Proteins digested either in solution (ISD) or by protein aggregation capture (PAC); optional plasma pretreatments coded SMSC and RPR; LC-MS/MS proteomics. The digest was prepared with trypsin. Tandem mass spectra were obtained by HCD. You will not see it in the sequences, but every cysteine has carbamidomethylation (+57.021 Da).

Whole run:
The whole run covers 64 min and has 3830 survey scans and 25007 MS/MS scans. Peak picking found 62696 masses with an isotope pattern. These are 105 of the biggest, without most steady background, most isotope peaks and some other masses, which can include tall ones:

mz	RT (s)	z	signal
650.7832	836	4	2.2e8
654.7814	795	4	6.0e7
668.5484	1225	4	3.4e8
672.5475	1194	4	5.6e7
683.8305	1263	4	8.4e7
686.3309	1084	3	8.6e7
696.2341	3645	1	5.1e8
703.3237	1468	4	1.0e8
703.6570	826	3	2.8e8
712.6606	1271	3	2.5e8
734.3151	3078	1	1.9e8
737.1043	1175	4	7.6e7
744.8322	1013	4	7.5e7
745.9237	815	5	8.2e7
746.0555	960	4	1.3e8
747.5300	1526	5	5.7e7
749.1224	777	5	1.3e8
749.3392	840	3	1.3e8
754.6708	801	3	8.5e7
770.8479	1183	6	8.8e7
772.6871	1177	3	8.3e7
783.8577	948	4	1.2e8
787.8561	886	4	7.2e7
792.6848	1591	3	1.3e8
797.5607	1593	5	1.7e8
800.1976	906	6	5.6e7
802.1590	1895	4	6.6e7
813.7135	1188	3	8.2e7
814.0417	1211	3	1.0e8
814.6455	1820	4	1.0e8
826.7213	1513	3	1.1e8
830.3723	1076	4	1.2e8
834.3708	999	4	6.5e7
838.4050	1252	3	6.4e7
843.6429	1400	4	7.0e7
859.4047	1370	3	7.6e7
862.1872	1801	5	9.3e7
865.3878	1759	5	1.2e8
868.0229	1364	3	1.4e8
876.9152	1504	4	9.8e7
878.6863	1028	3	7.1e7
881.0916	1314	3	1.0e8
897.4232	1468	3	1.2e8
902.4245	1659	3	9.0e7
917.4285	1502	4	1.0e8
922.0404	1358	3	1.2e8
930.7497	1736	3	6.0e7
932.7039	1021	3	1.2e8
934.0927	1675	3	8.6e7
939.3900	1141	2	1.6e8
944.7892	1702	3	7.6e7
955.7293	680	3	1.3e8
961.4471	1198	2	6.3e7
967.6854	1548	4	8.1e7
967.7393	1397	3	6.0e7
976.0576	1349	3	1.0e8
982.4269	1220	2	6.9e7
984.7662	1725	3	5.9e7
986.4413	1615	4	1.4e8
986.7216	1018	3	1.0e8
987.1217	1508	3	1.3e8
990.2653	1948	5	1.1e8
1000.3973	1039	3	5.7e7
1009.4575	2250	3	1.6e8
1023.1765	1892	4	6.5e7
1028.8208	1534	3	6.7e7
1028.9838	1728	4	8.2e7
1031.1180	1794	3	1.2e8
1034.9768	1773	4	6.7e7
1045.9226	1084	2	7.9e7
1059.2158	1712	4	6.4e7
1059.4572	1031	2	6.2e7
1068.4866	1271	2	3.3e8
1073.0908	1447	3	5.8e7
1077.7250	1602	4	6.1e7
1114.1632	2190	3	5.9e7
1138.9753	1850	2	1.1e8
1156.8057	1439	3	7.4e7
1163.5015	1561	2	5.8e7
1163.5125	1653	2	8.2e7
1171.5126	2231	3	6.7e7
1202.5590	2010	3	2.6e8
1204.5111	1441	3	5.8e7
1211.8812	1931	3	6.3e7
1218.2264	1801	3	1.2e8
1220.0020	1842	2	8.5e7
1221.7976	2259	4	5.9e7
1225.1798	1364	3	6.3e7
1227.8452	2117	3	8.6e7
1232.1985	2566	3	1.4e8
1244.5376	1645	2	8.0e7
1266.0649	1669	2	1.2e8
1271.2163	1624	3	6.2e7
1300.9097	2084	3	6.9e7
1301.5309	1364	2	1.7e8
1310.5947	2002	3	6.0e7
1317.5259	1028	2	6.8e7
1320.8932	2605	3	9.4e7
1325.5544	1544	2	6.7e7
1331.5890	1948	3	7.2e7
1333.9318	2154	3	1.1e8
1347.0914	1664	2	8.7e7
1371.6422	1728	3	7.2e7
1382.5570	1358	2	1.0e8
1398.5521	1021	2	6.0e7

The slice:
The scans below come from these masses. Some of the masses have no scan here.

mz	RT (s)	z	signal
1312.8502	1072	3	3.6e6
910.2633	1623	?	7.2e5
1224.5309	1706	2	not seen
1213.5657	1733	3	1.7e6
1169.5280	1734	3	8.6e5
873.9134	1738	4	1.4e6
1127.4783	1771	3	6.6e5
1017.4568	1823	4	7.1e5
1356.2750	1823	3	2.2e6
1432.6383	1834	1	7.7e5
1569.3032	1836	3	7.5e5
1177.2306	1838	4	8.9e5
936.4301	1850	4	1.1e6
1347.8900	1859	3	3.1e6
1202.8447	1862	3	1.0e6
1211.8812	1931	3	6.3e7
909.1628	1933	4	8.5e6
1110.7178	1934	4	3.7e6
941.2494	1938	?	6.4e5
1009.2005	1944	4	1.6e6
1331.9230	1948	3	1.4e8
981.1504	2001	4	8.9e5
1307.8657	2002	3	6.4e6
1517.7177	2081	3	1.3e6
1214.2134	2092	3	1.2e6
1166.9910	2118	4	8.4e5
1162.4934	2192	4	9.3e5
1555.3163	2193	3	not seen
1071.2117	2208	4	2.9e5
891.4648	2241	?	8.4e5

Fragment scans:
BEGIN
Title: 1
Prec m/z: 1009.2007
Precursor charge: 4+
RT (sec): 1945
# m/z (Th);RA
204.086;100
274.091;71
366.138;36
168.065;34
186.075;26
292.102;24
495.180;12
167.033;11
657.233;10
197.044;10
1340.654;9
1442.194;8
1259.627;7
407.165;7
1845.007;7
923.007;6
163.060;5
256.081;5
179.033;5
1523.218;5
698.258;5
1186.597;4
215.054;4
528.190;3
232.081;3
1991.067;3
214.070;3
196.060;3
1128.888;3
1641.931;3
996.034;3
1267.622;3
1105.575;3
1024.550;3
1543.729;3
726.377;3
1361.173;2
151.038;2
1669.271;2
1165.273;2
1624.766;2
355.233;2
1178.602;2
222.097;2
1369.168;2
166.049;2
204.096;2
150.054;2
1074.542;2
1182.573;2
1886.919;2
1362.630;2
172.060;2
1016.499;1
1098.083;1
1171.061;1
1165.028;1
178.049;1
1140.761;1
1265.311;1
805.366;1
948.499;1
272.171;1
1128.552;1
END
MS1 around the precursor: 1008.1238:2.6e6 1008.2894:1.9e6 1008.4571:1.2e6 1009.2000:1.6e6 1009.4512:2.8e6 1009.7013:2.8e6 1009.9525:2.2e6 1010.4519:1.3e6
Peak labels: nothing assigned
Proposed peptides: none found

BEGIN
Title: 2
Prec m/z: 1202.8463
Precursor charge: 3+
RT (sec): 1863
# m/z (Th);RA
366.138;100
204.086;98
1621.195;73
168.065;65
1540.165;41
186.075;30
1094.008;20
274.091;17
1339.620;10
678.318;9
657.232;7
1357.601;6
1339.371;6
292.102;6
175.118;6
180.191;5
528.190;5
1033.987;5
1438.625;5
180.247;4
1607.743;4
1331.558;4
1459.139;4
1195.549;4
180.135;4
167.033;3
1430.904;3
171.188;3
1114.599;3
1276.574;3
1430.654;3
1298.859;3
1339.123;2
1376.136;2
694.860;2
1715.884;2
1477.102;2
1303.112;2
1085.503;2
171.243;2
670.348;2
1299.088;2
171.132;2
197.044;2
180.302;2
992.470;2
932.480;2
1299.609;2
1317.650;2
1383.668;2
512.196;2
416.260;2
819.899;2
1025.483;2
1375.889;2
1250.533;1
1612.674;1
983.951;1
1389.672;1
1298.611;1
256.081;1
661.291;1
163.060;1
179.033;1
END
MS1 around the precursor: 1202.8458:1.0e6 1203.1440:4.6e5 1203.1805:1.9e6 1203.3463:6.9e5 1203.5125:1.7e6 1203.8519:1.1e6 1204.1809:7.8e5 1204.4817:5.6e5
Peak labels: nothing assigned
Proposed peptides: unassigned

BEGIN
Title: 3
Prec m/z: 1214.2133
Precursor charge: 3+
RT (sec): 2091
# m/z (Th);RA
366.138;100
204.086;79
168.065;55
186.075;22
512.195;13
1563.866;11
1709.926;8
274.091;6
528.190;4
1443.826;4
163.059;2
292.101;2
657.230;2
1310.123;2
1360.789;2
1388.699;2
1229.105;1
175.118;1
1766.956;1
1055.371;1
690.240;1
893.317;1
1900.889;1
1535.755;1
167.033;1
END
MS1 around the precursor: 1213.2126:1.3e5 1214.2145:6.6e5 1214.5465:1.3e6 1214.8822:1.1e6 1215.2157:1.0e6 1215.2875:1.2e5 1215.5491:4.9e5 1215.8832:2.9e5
Peak labels: nothing assigned
Proposed peptides: unassigned

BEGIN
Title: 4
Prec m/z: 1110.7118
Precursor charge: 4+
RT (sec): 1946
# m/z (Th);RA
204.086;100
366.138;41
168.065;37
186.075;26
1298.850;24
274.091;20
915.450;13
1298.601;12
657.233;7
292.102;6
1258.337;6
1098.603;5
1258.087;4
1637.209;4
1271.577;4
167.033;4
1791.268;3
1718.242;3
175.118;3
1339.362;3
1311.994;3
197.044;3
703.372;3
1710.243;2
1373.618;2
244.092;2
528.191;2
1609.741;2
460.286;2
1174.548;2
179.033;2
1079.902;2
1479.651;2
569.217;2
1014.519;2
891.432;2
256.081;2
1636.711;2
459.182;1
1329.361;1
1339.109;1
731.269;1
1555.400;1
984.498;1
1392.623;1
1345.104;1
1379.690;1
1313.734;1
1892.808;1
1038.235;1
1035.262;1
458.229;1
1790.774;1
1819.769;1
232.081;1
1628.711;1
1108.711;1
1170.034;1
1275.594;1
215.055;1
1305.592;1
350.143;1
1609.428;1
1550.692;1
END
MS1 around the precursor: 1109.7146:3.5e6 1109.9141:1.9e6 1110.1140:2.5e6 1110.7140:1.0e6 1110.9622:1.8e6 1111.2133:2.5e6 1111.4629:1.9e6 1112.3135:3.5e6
Peak labels: 175.118 y1, 460.286 y4, 703.372 y6, 915.450 y8, 458.229 y8^2+, 1014.519 y9, 1174.548 y10, 1305.592 y11, 1392.623 y12, 1479.651 y13, 1550.692 y14, 1636.711 b15, 168.065 oxonium HexNAc-2H2O, 186.075 oxonium HexNAc-H2O, 204.086 oxonium HexNAc, 274.091 oxonium NeuAc-H2O, 292.102 oxonium NeuAc, 366.138 oxonium HexHexNAc, 528.191 oxonium Hex2HexNAc, 657.233 oxonium HexHexNAcNeuAc, 1170.034 Y0^2+, 1271.577 Y1^2+, 244.092 int(DQ)
Proposed peptides: {"GLTFQQNASSMCVPDQDTAIR plus an N-glycan near 2101 Da; its composition is open": "probable, 90%"}

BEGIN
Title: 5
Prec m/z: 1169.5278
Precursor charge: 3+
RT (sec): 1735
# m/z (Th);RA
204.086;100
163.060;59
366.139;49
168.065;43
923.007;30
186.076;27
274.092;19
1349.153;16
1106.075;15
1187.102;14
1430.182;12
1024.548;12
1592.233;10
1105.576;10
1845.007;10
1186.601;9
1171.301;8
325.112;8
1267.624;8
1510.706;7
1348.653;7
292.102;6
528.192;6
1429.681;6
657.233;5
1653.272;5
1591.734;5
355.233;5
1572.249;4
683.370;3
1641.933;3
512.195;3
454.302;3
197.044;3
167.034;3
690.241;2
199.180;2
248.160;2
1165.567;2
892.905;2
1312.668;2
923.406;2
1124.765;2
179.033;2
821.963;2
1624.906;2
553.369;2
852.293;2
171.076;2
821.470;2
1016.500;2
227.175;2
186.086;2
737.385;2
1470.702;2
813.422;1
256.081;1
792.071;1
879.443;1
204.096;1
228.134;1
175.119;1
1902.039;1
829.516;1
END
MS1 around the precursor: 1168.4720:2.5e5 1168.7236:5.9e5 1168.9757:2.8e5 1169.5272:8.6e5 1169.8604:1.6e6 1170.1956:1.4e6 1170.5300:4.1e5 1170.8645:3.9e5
Peak labels: 248.160 y2, 813.422 y7, 227.175 b2, 355.233 b3, 454.302 b4, 553.369 b5, 829.516 b7, 199.180 a2, 168.065 oxonium HexNAc-2H2O, 186.076 oxonium HexNAc-H2O, 204.086 oxonium HexNAc, 366.139 oxonium HexHexNAc, 528.192 oxonium Hex2HexNAc, 683.370 Y2^3+, 737.385 Y3^3+, 821.470 Y0^2+, 923.007 Y1^2+, 1024.548 Y2^2+, 1105.576 Y3^2+, 1186.601 Y4^2+, 1267.624 Y5^2+, 1641.933 Y0, 1845.007 Y1, 228.134 int(QV), 1106.075 Y3^2+ isotope, 1187.102 Y4^2+ isotope
Proposed peptides: {"LLQVVYLHSNNITK carrying about 1865 Da of N-glycan of unsettled composition": "probable, 90%"}

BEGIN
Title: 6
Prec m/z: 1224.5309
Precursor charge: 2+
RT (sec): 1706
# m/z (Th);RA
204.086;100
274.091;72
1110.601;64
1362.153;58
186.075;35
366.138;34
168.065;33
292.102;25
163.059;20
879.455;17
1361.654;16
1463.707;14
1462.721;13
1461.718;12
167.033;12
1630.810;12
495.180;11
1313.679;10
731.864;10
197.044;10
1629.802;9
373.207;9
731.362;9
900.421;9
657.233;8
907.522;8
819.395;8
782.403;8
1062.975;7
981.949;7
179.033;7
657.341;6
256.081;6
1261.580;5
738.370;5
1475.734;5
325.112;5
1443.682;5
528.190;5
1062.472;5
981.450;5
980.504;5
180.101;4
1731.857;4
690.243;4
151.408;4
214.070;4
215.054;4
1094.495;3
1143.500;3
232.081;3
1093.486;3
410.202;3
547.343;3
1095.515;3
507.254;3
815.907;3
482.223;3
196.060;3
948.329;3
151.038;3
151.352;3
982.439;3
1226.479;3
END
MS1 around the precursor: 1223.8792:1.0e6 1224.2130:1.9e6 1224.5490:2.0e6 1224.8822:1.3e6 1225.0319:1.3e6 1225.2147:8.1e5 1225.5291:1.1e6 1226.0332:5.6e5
Peak labels: nothing assigned
Proposed peptides: not identified

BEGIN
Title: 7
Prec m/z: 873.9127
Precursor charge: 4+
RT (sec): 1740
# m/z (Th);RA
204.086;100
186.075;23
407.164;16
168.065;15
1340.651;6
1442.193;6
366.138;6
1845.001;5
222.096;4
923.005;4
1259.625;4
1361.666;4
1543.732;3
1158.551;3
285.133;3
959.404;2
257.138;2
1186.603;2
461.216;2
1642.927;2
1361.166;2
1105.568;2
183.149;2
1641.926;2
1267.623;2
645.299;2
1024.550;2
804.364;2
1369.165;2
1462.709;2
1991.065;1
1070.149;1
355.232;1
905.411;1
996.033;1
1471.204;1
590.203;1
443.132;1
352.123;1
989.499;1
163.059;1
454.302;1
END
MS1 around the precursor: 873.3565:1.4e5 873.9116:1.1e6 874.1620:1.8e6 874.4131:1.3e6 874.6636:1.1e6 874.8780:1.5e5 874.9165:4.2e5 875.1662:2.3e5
Peak labels: nothing assigned
Proposed peptides: unidentified

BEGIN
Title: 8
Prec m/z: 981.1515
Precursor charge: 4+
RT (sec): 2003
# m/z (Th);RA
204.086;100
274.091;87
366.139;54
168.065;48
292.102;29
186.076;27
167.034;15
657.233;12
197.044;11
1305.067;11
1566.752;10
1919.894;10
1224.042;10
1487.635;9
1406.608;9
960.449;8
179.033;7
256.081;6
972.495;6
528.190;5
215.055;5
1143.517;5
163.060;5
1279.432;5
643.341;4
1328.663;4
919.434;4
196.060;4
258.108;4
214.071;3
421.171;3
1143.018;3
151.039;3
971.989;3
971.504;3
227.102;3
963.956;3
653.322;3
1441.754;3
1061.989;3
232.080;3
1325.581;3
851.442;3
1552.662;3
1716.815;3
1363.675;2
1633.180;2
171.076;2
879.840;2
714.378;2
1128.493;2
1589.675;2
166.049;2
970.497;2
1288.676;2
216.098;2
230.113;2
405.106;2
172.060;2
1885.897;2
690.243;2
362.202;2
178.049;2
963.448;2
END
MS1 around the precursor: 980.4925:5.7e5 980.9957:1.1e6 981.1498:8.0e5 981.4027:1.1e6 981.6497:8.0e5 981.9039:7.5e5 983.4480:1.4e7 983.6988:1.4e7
Peak labels: 643.341 y6, 714.378 y7, 851.442 y8, 1325.581 b12-NH3, 168.065 oxonium HexNAc-2H2O, 186.076 oxonium HexNAc-H2O, 204.086 oxonium HexNAc, 274.091 oxonium NeuAc-H2O, 292.102 oxonium NeuAc, 366.139 oxonium HexHexNAc, 528.190 oxonium Hex2HexNAc, 657.233 oxonium HexHexNAcNeuAc, 960.449 Y1^2+, 1061.989 Y2^2+, 1143.018 Y3^2+, 1224.042 Y4^2+, 1305.067 Y5^2+, 1716.815 Y0, 1919.894 Y1, 1143.517 Y3^2+ isotope
Proposed peptides: {"SFMVN[Glycan:HexNAc4Hex5NeuAc2]WTHAPGNVEK": "probable, 90%"}

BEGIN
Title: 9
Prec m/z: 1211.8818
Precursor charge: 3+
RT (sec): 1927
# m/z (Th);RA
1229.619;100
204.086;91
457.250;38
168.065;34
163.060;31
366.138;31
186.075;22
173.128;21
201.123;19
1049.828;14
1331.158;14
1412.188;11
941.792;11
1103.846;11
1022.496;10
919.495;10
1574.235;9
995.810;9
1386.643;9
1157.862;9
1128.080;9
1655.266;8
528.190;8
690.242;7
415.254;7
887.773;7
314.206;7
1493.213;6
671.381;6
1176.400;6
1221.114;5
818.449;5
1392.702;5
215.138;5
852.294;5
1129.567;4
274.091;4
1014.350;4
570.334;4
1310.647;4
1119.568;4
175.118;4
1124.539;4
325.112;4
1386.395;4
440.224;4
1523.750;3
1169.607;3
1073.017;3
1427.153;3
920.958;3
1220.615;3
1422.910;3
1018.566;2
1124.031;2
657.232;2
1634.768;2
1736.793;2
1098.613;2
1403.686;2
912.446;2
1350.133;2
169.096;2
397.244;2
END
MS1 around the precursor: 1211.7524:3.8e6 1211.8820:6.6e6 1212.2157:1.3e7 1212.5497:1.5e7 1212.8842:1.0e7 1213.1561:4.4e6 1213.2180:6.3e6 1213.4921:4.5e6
Peak labels: 175.118 y1, 457.250 y4, 570.334 y5, 671.381 y6, 818.449 y7, 919.495 y8, 1018.566 y9, 920.958 y17^2+, 201.123 b2, 314.206 b3, 415.254 b4, 440.224 y4-NH3, 912.446 y17-NH3^2+, 397.244 b4-H2O, 173.128 a2, 168.065 oxonium HexNAc-2H2O, 186.075 oxonium HexNAc-H2O, 204.086 oxonium HexNAc, 366.138 oxonium HexHexNAc, 528.190 oxonium Hex2HexNAc, 887.773 Y2^3+, 941.792 Y3^3+, 995.810 Y4^3+, 1049.828 Y5^3+, 1128.080 Y0^2+, 1229.619 Y1^2+, 1331.158 Y2^2+, 1412.188 Y3^2+, 1493.213 Y4^2+, 1574.235 Y5^2+, 169.096 int(PA), 215.138 int(LT)
Proposed peptides: {"TVLTPATNHMGNVTFTIPANR carrying about 1378 Da of N-glycan of unsettled composition": "probable, 90%"}

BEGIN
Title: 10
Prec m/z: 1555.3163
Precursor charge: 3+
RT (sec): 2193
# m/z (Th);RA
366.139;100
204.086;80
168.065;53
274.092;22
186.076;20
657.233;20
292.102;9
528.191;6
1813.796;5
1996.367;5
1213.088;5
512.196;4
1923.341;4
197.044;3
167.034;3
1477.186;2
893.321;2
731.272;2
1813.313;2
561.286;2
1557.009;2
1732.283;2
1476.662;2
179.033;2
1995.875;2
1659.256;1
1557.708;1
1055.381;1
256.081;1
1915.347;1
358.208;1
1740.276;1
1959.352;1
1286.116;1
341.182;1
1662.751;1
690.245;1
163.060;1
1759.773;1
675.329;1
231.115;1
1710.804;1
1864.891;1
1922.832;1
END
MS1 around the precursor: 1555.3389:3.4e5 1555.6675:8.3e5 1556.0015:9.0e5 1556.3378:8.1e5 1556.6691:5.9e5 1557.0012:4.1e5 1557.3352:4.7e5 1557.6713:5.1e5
Peak labels: nothing assigned
Proposed peptides: no peptide assigned

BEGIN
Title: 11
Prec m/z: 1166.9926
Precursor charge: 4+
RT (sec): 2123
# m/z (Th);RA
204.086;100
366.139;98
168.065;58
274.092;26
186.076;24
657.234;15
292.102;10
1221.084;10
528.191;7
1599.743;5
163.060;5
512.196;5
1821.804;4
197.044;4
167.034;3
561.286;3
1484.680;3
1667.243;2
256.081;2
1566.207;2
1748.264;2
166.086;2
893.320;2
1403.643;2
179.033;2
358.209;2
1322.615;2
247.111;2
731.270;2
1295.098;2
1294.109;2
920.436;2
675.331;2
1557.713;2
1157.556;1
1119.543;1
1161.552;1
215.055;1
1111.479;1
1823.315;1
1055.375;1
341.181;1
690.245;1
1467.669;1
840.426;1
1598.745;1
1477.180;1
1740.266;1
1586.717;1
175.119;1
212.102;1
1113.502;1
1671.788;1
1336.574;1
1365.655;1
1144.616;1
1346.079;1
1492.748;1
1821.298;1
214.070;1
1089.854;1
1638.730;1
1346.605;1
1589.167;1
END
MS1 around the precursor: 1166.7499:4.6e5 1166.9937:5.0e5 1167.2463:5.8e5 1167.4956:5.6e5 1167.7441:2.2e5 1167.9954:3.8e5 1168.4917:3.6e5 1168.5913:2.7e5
Peak labels: 358.209 y3, 247.111 b2, 1111.479 b11, 1467.669 b14, 341.181 y3-NH3, 1336.574 b13-H2O, 168.065 oxonium HexNAc-2H2O, 186.076 oxonium HexNAc-H2O, 204.086 oxonium HexNAc, 274.092 oxonium NeuAc-H2O, 292.102 oxonium NeuAc, 366.139 oxonium HexHexNAc, 512.196 oxonium HexHexNAcFuc, 528.191 oxonium Hex2HexNAc, 657.234 oxonium HexHexNAcNeuAc, 1119.543 Y0^2+, 1221.084 Y1^2+, 1294.109 Y1+Fuc^2+, 1322.615 Y2^2+, 1403.643 Y3^2+, 1484.680 Y4^2+, 212.102 int(NP)
Proposed peptides: {"VM[Oxidation]YTTQGGGEAWGISVLNPN[Glycan:HexNAc5Hex6Fuc1NeuAc1]K as its M+2 isotope": "probable, 90%"}

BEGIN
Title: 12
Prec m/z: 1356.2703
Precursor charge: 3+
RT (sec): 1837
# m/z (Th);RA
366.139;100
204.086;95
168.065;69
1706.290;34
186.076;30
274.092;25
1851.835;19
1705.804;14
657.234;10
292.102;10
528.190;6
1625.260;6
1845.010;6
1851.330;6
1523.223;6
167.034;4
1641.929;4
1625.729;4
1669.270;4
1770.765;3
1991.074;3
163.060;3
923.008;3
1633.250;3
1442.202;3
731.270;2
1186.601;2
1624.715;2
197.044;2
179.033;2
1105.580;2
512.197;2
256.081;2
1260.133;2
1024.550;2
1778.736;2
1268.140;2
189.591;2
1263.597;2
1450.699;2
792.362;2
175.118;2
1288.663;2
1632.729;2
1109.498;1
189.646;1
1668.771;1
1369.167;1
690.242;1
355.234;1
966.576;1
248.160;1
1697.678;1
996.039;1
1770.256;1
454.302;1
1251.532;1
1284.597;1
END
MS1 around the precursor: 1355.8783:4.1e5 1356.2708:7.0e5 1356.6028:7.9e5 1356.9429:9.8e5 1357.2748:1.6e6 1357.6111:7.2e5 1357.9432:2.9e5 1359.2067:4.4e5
Peak labels: 248.160 y2, 355.234 b3, 454.302 b4, 966.576 b8, 168.065 oxonium HexNAc-2H2O, 186.076 oxonium HexNAc-H2O, 204.086 oxonium HexNAc, 274.092 oxonium NeuAc-H2O, 292.102 oxonium NeuAc, 366.139 oxonium HexHexNAc, 512.197 oxonium HexHexNAcFuc, 528.190 oxonium Hex2HexNAc, 657.234 oxonium HexHexNAcNeuAc, 923.008 Y1^2+, 996.039 Y1+Fuc^2+, 1024.550 Y2^2+, 1105.580 Y3^2+, 1186.601 Y4^2+, 1641.929 Y0, 1845.010 Y1, 1991.074 Y1+Fuc
Proposed peptides: {"LLQVVYLHSNN[Glycan:HexNAc5Hex6Fuc1NeuAc1]ITK": "probable, 90%"}

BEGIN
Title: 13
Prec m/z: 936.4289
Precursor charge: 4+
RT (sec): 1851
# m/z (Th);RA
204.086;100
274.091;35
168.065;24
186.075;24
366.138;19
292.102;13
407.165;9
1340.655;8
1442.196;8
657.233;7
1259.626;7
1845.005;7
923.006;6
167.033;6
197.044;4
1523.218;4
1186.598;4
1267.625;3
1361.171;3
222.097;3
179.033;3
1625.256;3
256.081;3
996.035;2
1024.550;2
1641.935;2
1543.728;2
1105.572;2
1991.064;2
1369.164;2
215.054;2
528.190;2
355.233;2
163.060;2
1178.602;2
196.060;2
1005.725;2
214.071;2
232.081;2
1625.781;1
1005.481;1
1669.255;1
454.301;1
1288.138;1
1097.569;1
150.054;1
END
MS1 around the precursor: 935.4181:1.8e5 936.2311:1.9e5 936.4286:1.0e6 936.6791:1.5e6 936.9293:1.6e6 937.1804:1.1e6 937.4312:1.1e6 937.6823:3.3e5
Peak labels: nothing assigned
Proposed peptides: unidentified

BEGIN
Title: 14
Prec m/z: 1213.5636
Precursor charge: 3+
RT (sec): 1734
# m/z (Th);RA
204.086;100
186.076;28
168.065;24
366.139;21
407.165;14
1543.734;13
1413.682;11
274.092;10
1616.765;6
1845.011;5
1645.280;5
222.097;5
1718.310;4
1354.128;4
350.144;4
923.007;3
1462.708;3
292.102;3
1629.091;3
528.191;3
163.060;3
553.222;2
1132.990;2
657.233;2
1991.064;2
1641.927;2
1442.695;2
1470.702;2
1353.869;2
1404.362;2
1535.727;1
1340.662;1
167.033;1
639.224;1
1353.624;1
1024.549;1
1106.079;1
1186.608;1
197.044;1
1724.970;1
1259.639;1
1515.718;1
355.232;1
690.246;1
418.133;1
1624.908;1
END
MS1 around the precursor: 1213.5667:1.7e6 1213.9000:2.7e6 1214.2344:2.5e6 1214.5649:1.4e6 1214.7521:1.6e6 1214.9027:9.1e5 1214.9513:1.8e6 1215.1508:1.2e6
Peak labels: nothing assigned
Proposed peptides: not identified

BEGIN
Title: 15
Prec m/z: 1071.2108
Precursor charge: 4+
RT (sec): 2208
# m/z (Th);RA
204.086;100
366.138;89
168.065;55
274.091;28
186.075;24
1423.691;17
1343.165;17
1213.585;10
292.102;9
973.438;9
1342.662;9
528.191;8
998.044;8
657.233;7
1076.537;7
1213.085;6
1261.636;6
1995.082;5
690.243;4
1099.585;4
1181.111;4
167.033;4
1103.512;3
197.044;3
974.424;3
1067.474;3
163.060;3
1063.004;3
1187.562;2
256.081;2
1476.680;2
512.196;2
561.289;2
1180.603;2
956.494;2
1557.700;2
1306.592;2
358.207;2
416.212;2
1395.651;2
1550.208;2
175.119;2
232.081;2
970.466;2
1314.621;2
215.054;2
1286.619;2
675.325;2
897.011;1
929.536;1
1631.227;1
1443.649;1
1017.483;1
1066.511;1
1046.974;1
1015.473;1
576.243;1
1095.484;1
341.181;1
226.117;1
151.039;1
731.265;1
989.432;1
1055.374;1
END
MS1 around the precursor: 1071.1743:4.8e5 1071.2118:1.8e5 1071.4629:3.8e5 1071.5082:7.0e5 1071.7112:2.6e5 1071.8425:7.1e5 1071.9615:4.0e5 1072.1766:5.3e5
Peak labels: nothing assigned
Proposed peptides: no peptide assigned

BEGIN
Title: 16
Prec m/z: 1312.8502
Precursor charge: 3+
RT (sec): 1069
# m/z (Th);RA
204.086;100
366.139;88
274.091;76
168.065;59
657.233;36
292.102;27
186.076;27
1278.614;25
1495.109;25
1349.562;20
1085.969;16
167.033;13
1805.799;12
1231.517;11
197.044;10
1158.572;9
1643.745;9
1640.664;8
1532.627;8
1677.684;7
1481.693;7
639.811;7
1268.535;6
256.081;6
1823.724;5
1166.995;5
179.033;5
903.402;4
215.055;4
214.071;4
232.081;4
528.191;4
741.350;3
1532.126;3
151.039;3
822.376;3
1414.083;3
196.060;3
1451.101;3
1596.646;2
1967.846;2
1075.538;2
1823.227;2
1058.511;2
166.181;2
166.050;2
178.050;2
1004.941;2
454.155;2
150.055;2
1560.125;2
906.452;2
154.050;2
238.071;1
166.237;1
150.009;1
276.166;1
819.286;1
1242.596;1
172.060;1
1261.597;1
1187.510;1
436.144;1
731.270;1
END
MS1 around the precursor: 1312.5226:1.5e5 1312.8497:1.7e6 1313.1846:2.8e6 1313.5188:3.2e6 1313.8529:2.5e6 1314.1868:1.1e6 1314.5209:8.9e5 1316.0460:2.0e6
Peak labels: nothing assigned
Proposed peptides: no reliable match

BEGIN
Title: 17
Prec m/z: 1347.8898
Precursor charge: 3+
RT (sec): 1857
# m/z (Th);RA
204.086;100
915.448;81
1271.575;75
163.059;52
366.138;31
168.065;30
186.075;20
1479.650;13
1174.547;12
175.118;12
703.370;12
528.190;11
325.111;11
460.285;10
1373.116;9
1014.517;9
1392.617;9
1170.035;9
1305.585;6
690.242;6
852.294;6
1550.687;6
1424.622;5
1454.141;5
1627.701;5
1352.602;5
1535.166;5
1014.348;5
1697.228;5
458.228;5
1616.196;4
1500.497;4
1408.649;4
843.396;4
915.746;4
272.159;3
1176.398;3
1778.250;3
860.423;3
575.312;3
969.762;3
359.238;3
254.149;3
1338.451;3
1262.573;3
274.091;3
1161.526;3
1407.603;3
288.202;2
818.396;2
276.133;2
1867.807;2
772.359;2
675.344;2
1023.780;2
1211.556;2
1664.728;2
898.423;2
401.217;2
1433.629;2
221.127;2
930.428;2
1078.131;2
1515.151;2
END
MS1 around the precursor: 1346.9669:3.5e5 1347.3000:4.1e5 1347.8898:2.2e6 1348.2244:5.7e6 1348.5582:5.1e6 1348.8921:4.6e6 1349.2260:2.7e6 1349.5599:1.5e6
Peak labels: 175.118 y1, 288.202 y2, 359.238 y3, 460.285 y4, 575.312 y5, 703.370 y6, 818.396 y7, 915.448 y8, 458.228 y8^2+, 1014.517 y9, 1174.547 y10, 1305.585 y11, 1392.617 y12, 1479.650 y13, 1550.687 y14, 1664.728 y15, 272.159 b3, 675.344 b6, 860.423 b8, 1424.622 b13, 898.423 y8-NH3, 254.149 b3-H2O, 401.217 b4-H2O, 772.359 b7-NH3, 843.396 b8-NH3, 930.428 b9-NH3, 1407.603 b13-NH3, 168.065 oxonium HexNAc-2H2O, 186.075 oxonium HexNAc-H2O, 204.086 oxonium HexNAc, 366.138 oxonium HexHexNAc, 528.190 oxonium Hex2HexNAc, 915.746 Y2^3+, 969.762 Y3^3+, 1023.780 Y4^3+, 1170.035 Y0^2+, 1271.575 Y1^2+, 1373.116 Y2^2+, 1454.141 Y3^2+, 1535.166 Y4^2+, 1616.196 Y5^2+, 276.133 int(FQ)
Proposed peptides: {"GLTFQQNASSMCVPDQDTAIR plus an N-glycan near 1703 Da; its composition is open": "probable, 90%"}

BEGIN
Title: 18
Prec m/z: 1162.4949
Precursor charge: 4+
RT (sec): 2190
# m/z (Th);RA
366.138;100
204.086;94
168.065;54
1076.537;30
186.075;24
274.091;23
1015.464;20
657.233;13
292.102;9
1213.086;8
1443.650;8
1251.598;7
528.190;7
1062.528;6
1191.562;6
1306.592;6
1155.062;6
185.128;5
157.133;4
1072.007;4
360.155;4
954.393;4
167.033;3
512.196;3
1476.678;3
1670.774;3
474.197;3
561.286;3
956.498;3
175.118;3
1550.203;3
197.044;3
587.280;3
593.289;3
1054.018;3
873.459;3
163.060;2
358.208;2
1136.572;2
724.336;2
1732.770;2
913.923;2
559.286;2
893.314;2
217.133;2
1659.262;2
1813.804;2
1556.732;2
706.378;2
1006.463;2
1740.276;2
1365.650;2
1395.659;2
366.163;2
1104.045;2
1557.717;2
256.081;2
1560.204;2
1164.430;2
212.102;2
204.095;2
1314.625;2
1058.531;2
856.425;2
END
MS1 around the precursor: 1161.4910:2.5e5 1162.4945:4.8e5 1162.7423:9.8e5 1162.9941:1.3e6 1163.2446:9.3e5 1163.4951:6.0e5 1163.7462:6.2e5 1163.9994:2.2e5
Peak labels: nothing assigned
Proposed peptides: none found

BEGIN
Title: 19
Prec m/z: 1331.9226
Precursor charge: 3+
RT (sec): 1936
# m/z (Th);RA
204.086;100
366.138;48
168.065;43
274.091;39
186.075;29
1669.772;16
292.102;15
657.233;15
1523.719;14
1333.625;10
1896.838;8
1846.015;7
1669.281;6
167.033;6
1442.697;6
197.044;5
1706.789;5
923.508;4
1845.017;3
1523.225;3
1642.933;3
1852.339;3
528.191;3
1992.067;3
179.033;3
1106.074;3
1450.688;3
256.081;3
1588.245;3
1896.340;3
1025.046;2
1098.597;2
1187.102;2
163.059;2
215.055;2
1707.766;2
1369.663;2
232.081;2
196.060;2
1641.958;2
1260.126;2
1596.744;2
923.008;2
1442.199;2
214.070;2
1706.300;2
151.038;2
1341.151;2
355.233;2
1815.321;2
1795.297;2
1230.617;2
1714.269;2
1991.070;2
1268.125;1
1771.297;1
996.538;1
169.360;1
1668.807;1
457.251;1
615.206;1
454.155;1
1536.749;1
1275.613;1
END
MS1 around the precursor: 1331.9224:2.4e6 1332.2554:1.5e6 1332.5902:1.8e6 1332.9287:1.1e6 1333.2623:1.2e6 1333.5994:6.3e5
Peak labels: nothing assigned
Proposed peptides: no reliable match

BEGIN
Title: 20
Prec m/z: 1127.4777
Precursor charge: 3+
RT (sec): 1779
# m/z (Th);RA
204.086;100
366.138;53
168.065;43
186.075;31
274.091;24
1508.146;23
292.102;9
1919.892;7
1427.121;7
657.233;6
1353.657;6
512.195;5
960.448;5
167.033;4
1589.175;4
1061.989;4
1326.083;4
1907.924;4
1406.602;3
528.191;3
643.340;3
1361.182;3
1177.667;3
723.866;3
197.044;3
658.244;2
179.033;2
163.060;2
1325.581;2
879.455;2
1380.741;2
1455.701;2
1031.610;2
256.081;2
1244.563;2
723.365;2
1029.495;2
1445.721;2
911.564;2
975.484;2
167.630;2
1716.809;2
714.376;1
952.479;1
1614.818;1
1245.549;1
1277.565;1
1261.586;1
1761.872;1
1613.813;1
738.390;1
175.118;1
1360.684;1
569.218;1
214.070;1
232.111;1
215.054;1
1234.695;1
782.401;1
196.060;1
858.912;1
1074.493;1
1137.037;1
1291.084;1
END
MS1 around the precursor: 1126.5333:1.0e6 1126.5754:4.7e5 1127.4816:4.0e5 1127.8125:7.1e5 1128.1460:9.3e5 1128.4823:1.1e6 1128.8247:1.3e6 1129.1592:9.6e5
Peak labels: 643.340 y6, 714.376 y7, 952.479 y9, 1074.493 b9, 1325.581 b12-NH3, 168.065 oxonium HexNAc-2H2O, 186.075 oxonium HexNAc-H2O, 204.086 oxonium HexNAc, 366.138 oxonium HexHexNAc, 528.191 oxonium Hex2HexNAc, 858.912 Y0^2+, 960.448 Y1^2+, 1061.989 Y2^2+, 1716.809 Y0, 1919.892 Y1
Proposed peptides: {"SFMVNWTHAPGNVEK plus an N-glycan near 1664 Da; its composition is open": "probable, 90%"}

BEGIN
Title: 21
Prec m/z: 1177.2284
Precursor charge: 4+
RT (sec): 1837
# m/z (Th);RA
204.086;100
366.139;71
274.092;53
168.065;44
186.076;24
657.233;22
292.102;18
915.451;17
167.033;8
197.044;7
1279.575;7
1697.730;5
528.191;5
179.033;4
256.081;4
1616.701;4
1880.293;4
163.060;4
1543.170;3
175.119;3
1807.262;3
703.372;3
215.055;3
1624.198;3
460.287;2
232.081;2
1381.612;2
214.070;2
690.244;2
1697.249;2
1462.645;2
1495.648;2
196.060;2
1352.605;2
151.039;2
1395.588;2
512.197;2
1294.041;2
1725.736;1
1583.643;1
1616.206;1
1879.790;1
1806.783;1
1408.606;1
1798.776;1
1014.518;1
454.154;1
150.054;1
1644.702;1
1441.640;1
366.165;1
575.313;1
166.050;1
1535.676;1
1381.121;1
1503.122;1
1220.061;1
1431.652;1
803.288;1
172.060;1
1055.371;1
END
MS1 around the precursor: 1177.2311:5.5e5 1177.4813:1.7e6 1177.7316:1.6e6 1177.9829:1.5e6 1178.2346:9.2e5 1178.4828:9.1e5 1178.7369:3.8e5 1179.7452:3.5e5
Peak labels: 175.119 y1, 460.287 y4, 575.313 y5, 703.372 y6, 915.451 y8, 1014.518 y9, 1408.606 y12, 1495.648 y13, 1431.652 y13-CH4SO, 168.065 oxonium HexNAc-2H2O, 186.076 oxonium HexNAc-H2O, 204.086 oxonium HexNAc, 274.092 oxonium NeuAc-H2O, 292.102 oxonium NeuAc, 366.139 oxonium HexHexNAc, 512.197 oxonium HexHexNAcFuc, 528.191 oxonium Hex2HexNAc, 657.233 oxonium HexHexNAcNeuAc, 1279.575 Y1^2+, 1352.605 Y1+Fuc^2+, 1381.121 Y2^2+, 1543.170 Y4^2+, 1624.198 Y5^2+, 1381.612 Y2^2+ isotope
Proposed peptides: {"GLTFQQN[Glycan:HexNAc4Hex5Fuc1NeuAc2]ASSM[Oxidation]CVPDQDTAIR": "probable, 90%"}

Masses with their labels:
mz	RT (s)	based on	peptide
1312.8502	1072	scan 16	not assigned
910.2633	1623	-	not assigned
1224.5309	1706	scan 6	not assigned
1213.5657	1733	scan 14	not assigned
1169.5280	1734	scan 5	LLQVVYLHSNNITK, glycosylated (about 1865 Da of glycan, composition uncertain)
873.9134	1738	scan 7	not assigned
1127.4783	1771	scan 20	SFMVNWTHAPGNVEK, glycosylated (about 1664 Da of glycan, composition uncertain)
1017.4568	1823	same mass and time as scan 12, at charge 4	LLQVVYLHSNN[Glycan:HexNAc5Hex6Fuc1NeuAc1]ITK
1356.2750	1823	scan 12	LLQVVYLHSNN[Glycan:HexNAc5Hex6Fuc1NeuAc1]ITK
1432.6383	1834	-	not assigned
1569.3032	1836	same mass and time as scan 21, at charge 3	GLTFQQN[Glycan:HexNAc4Hex5Fuc1NeuAc2]ASSM[Oxidation]CVPDQDTAIR
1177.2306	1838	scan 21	GLTFQQN[Glycan:HexNAc4Hex5Fuc1NeuAc2]ASSM[Oxidation]CVPDQDTAIR
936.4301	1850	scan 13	not assigned
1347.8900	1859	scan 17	GLTFQQNASSMCVPDQDTAIR plus an N-glycan near 1703 Da; its composition is open
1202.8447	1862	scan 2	not assigned
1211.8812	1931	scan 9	TVLTPATNHMGNVTFTIPANR plus an N-glycan near 1378 Da; its composition is open
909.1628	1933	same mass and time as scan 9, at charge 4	TVLTPATNHMGNVTFTIPANR, glycosylated (about 1378 Da of glycan, composition uncertain)
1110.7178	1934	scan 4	GLTFQQNASSMCVPDQDTAIR plus an N-glycan near 2101 Da; its composition is open
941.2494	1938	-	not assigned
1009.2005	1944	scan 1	not assigned
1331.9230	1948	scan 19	not assigned
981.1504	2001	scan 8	SFMVN[Glycan:HexNAc4Hex5NeuAc2]WTHAPGNVEK
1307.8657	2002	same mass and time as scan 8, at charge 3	SFMVN[Glycan:HexNAc4Hex5NeuAc2]WTHAPGNVEK
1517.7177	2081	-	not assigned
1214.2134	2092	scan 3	not assigned
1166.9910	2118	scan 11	VM[Oxidation]YTTQGGGEAWGISVLNPN[Glycan:HexNAc5Hex6Fuc1NeuAc1]K as its M+2 isotope
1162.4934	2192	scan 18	not assigned
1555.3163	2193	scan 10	not assigned
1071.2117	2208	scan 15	not assigned
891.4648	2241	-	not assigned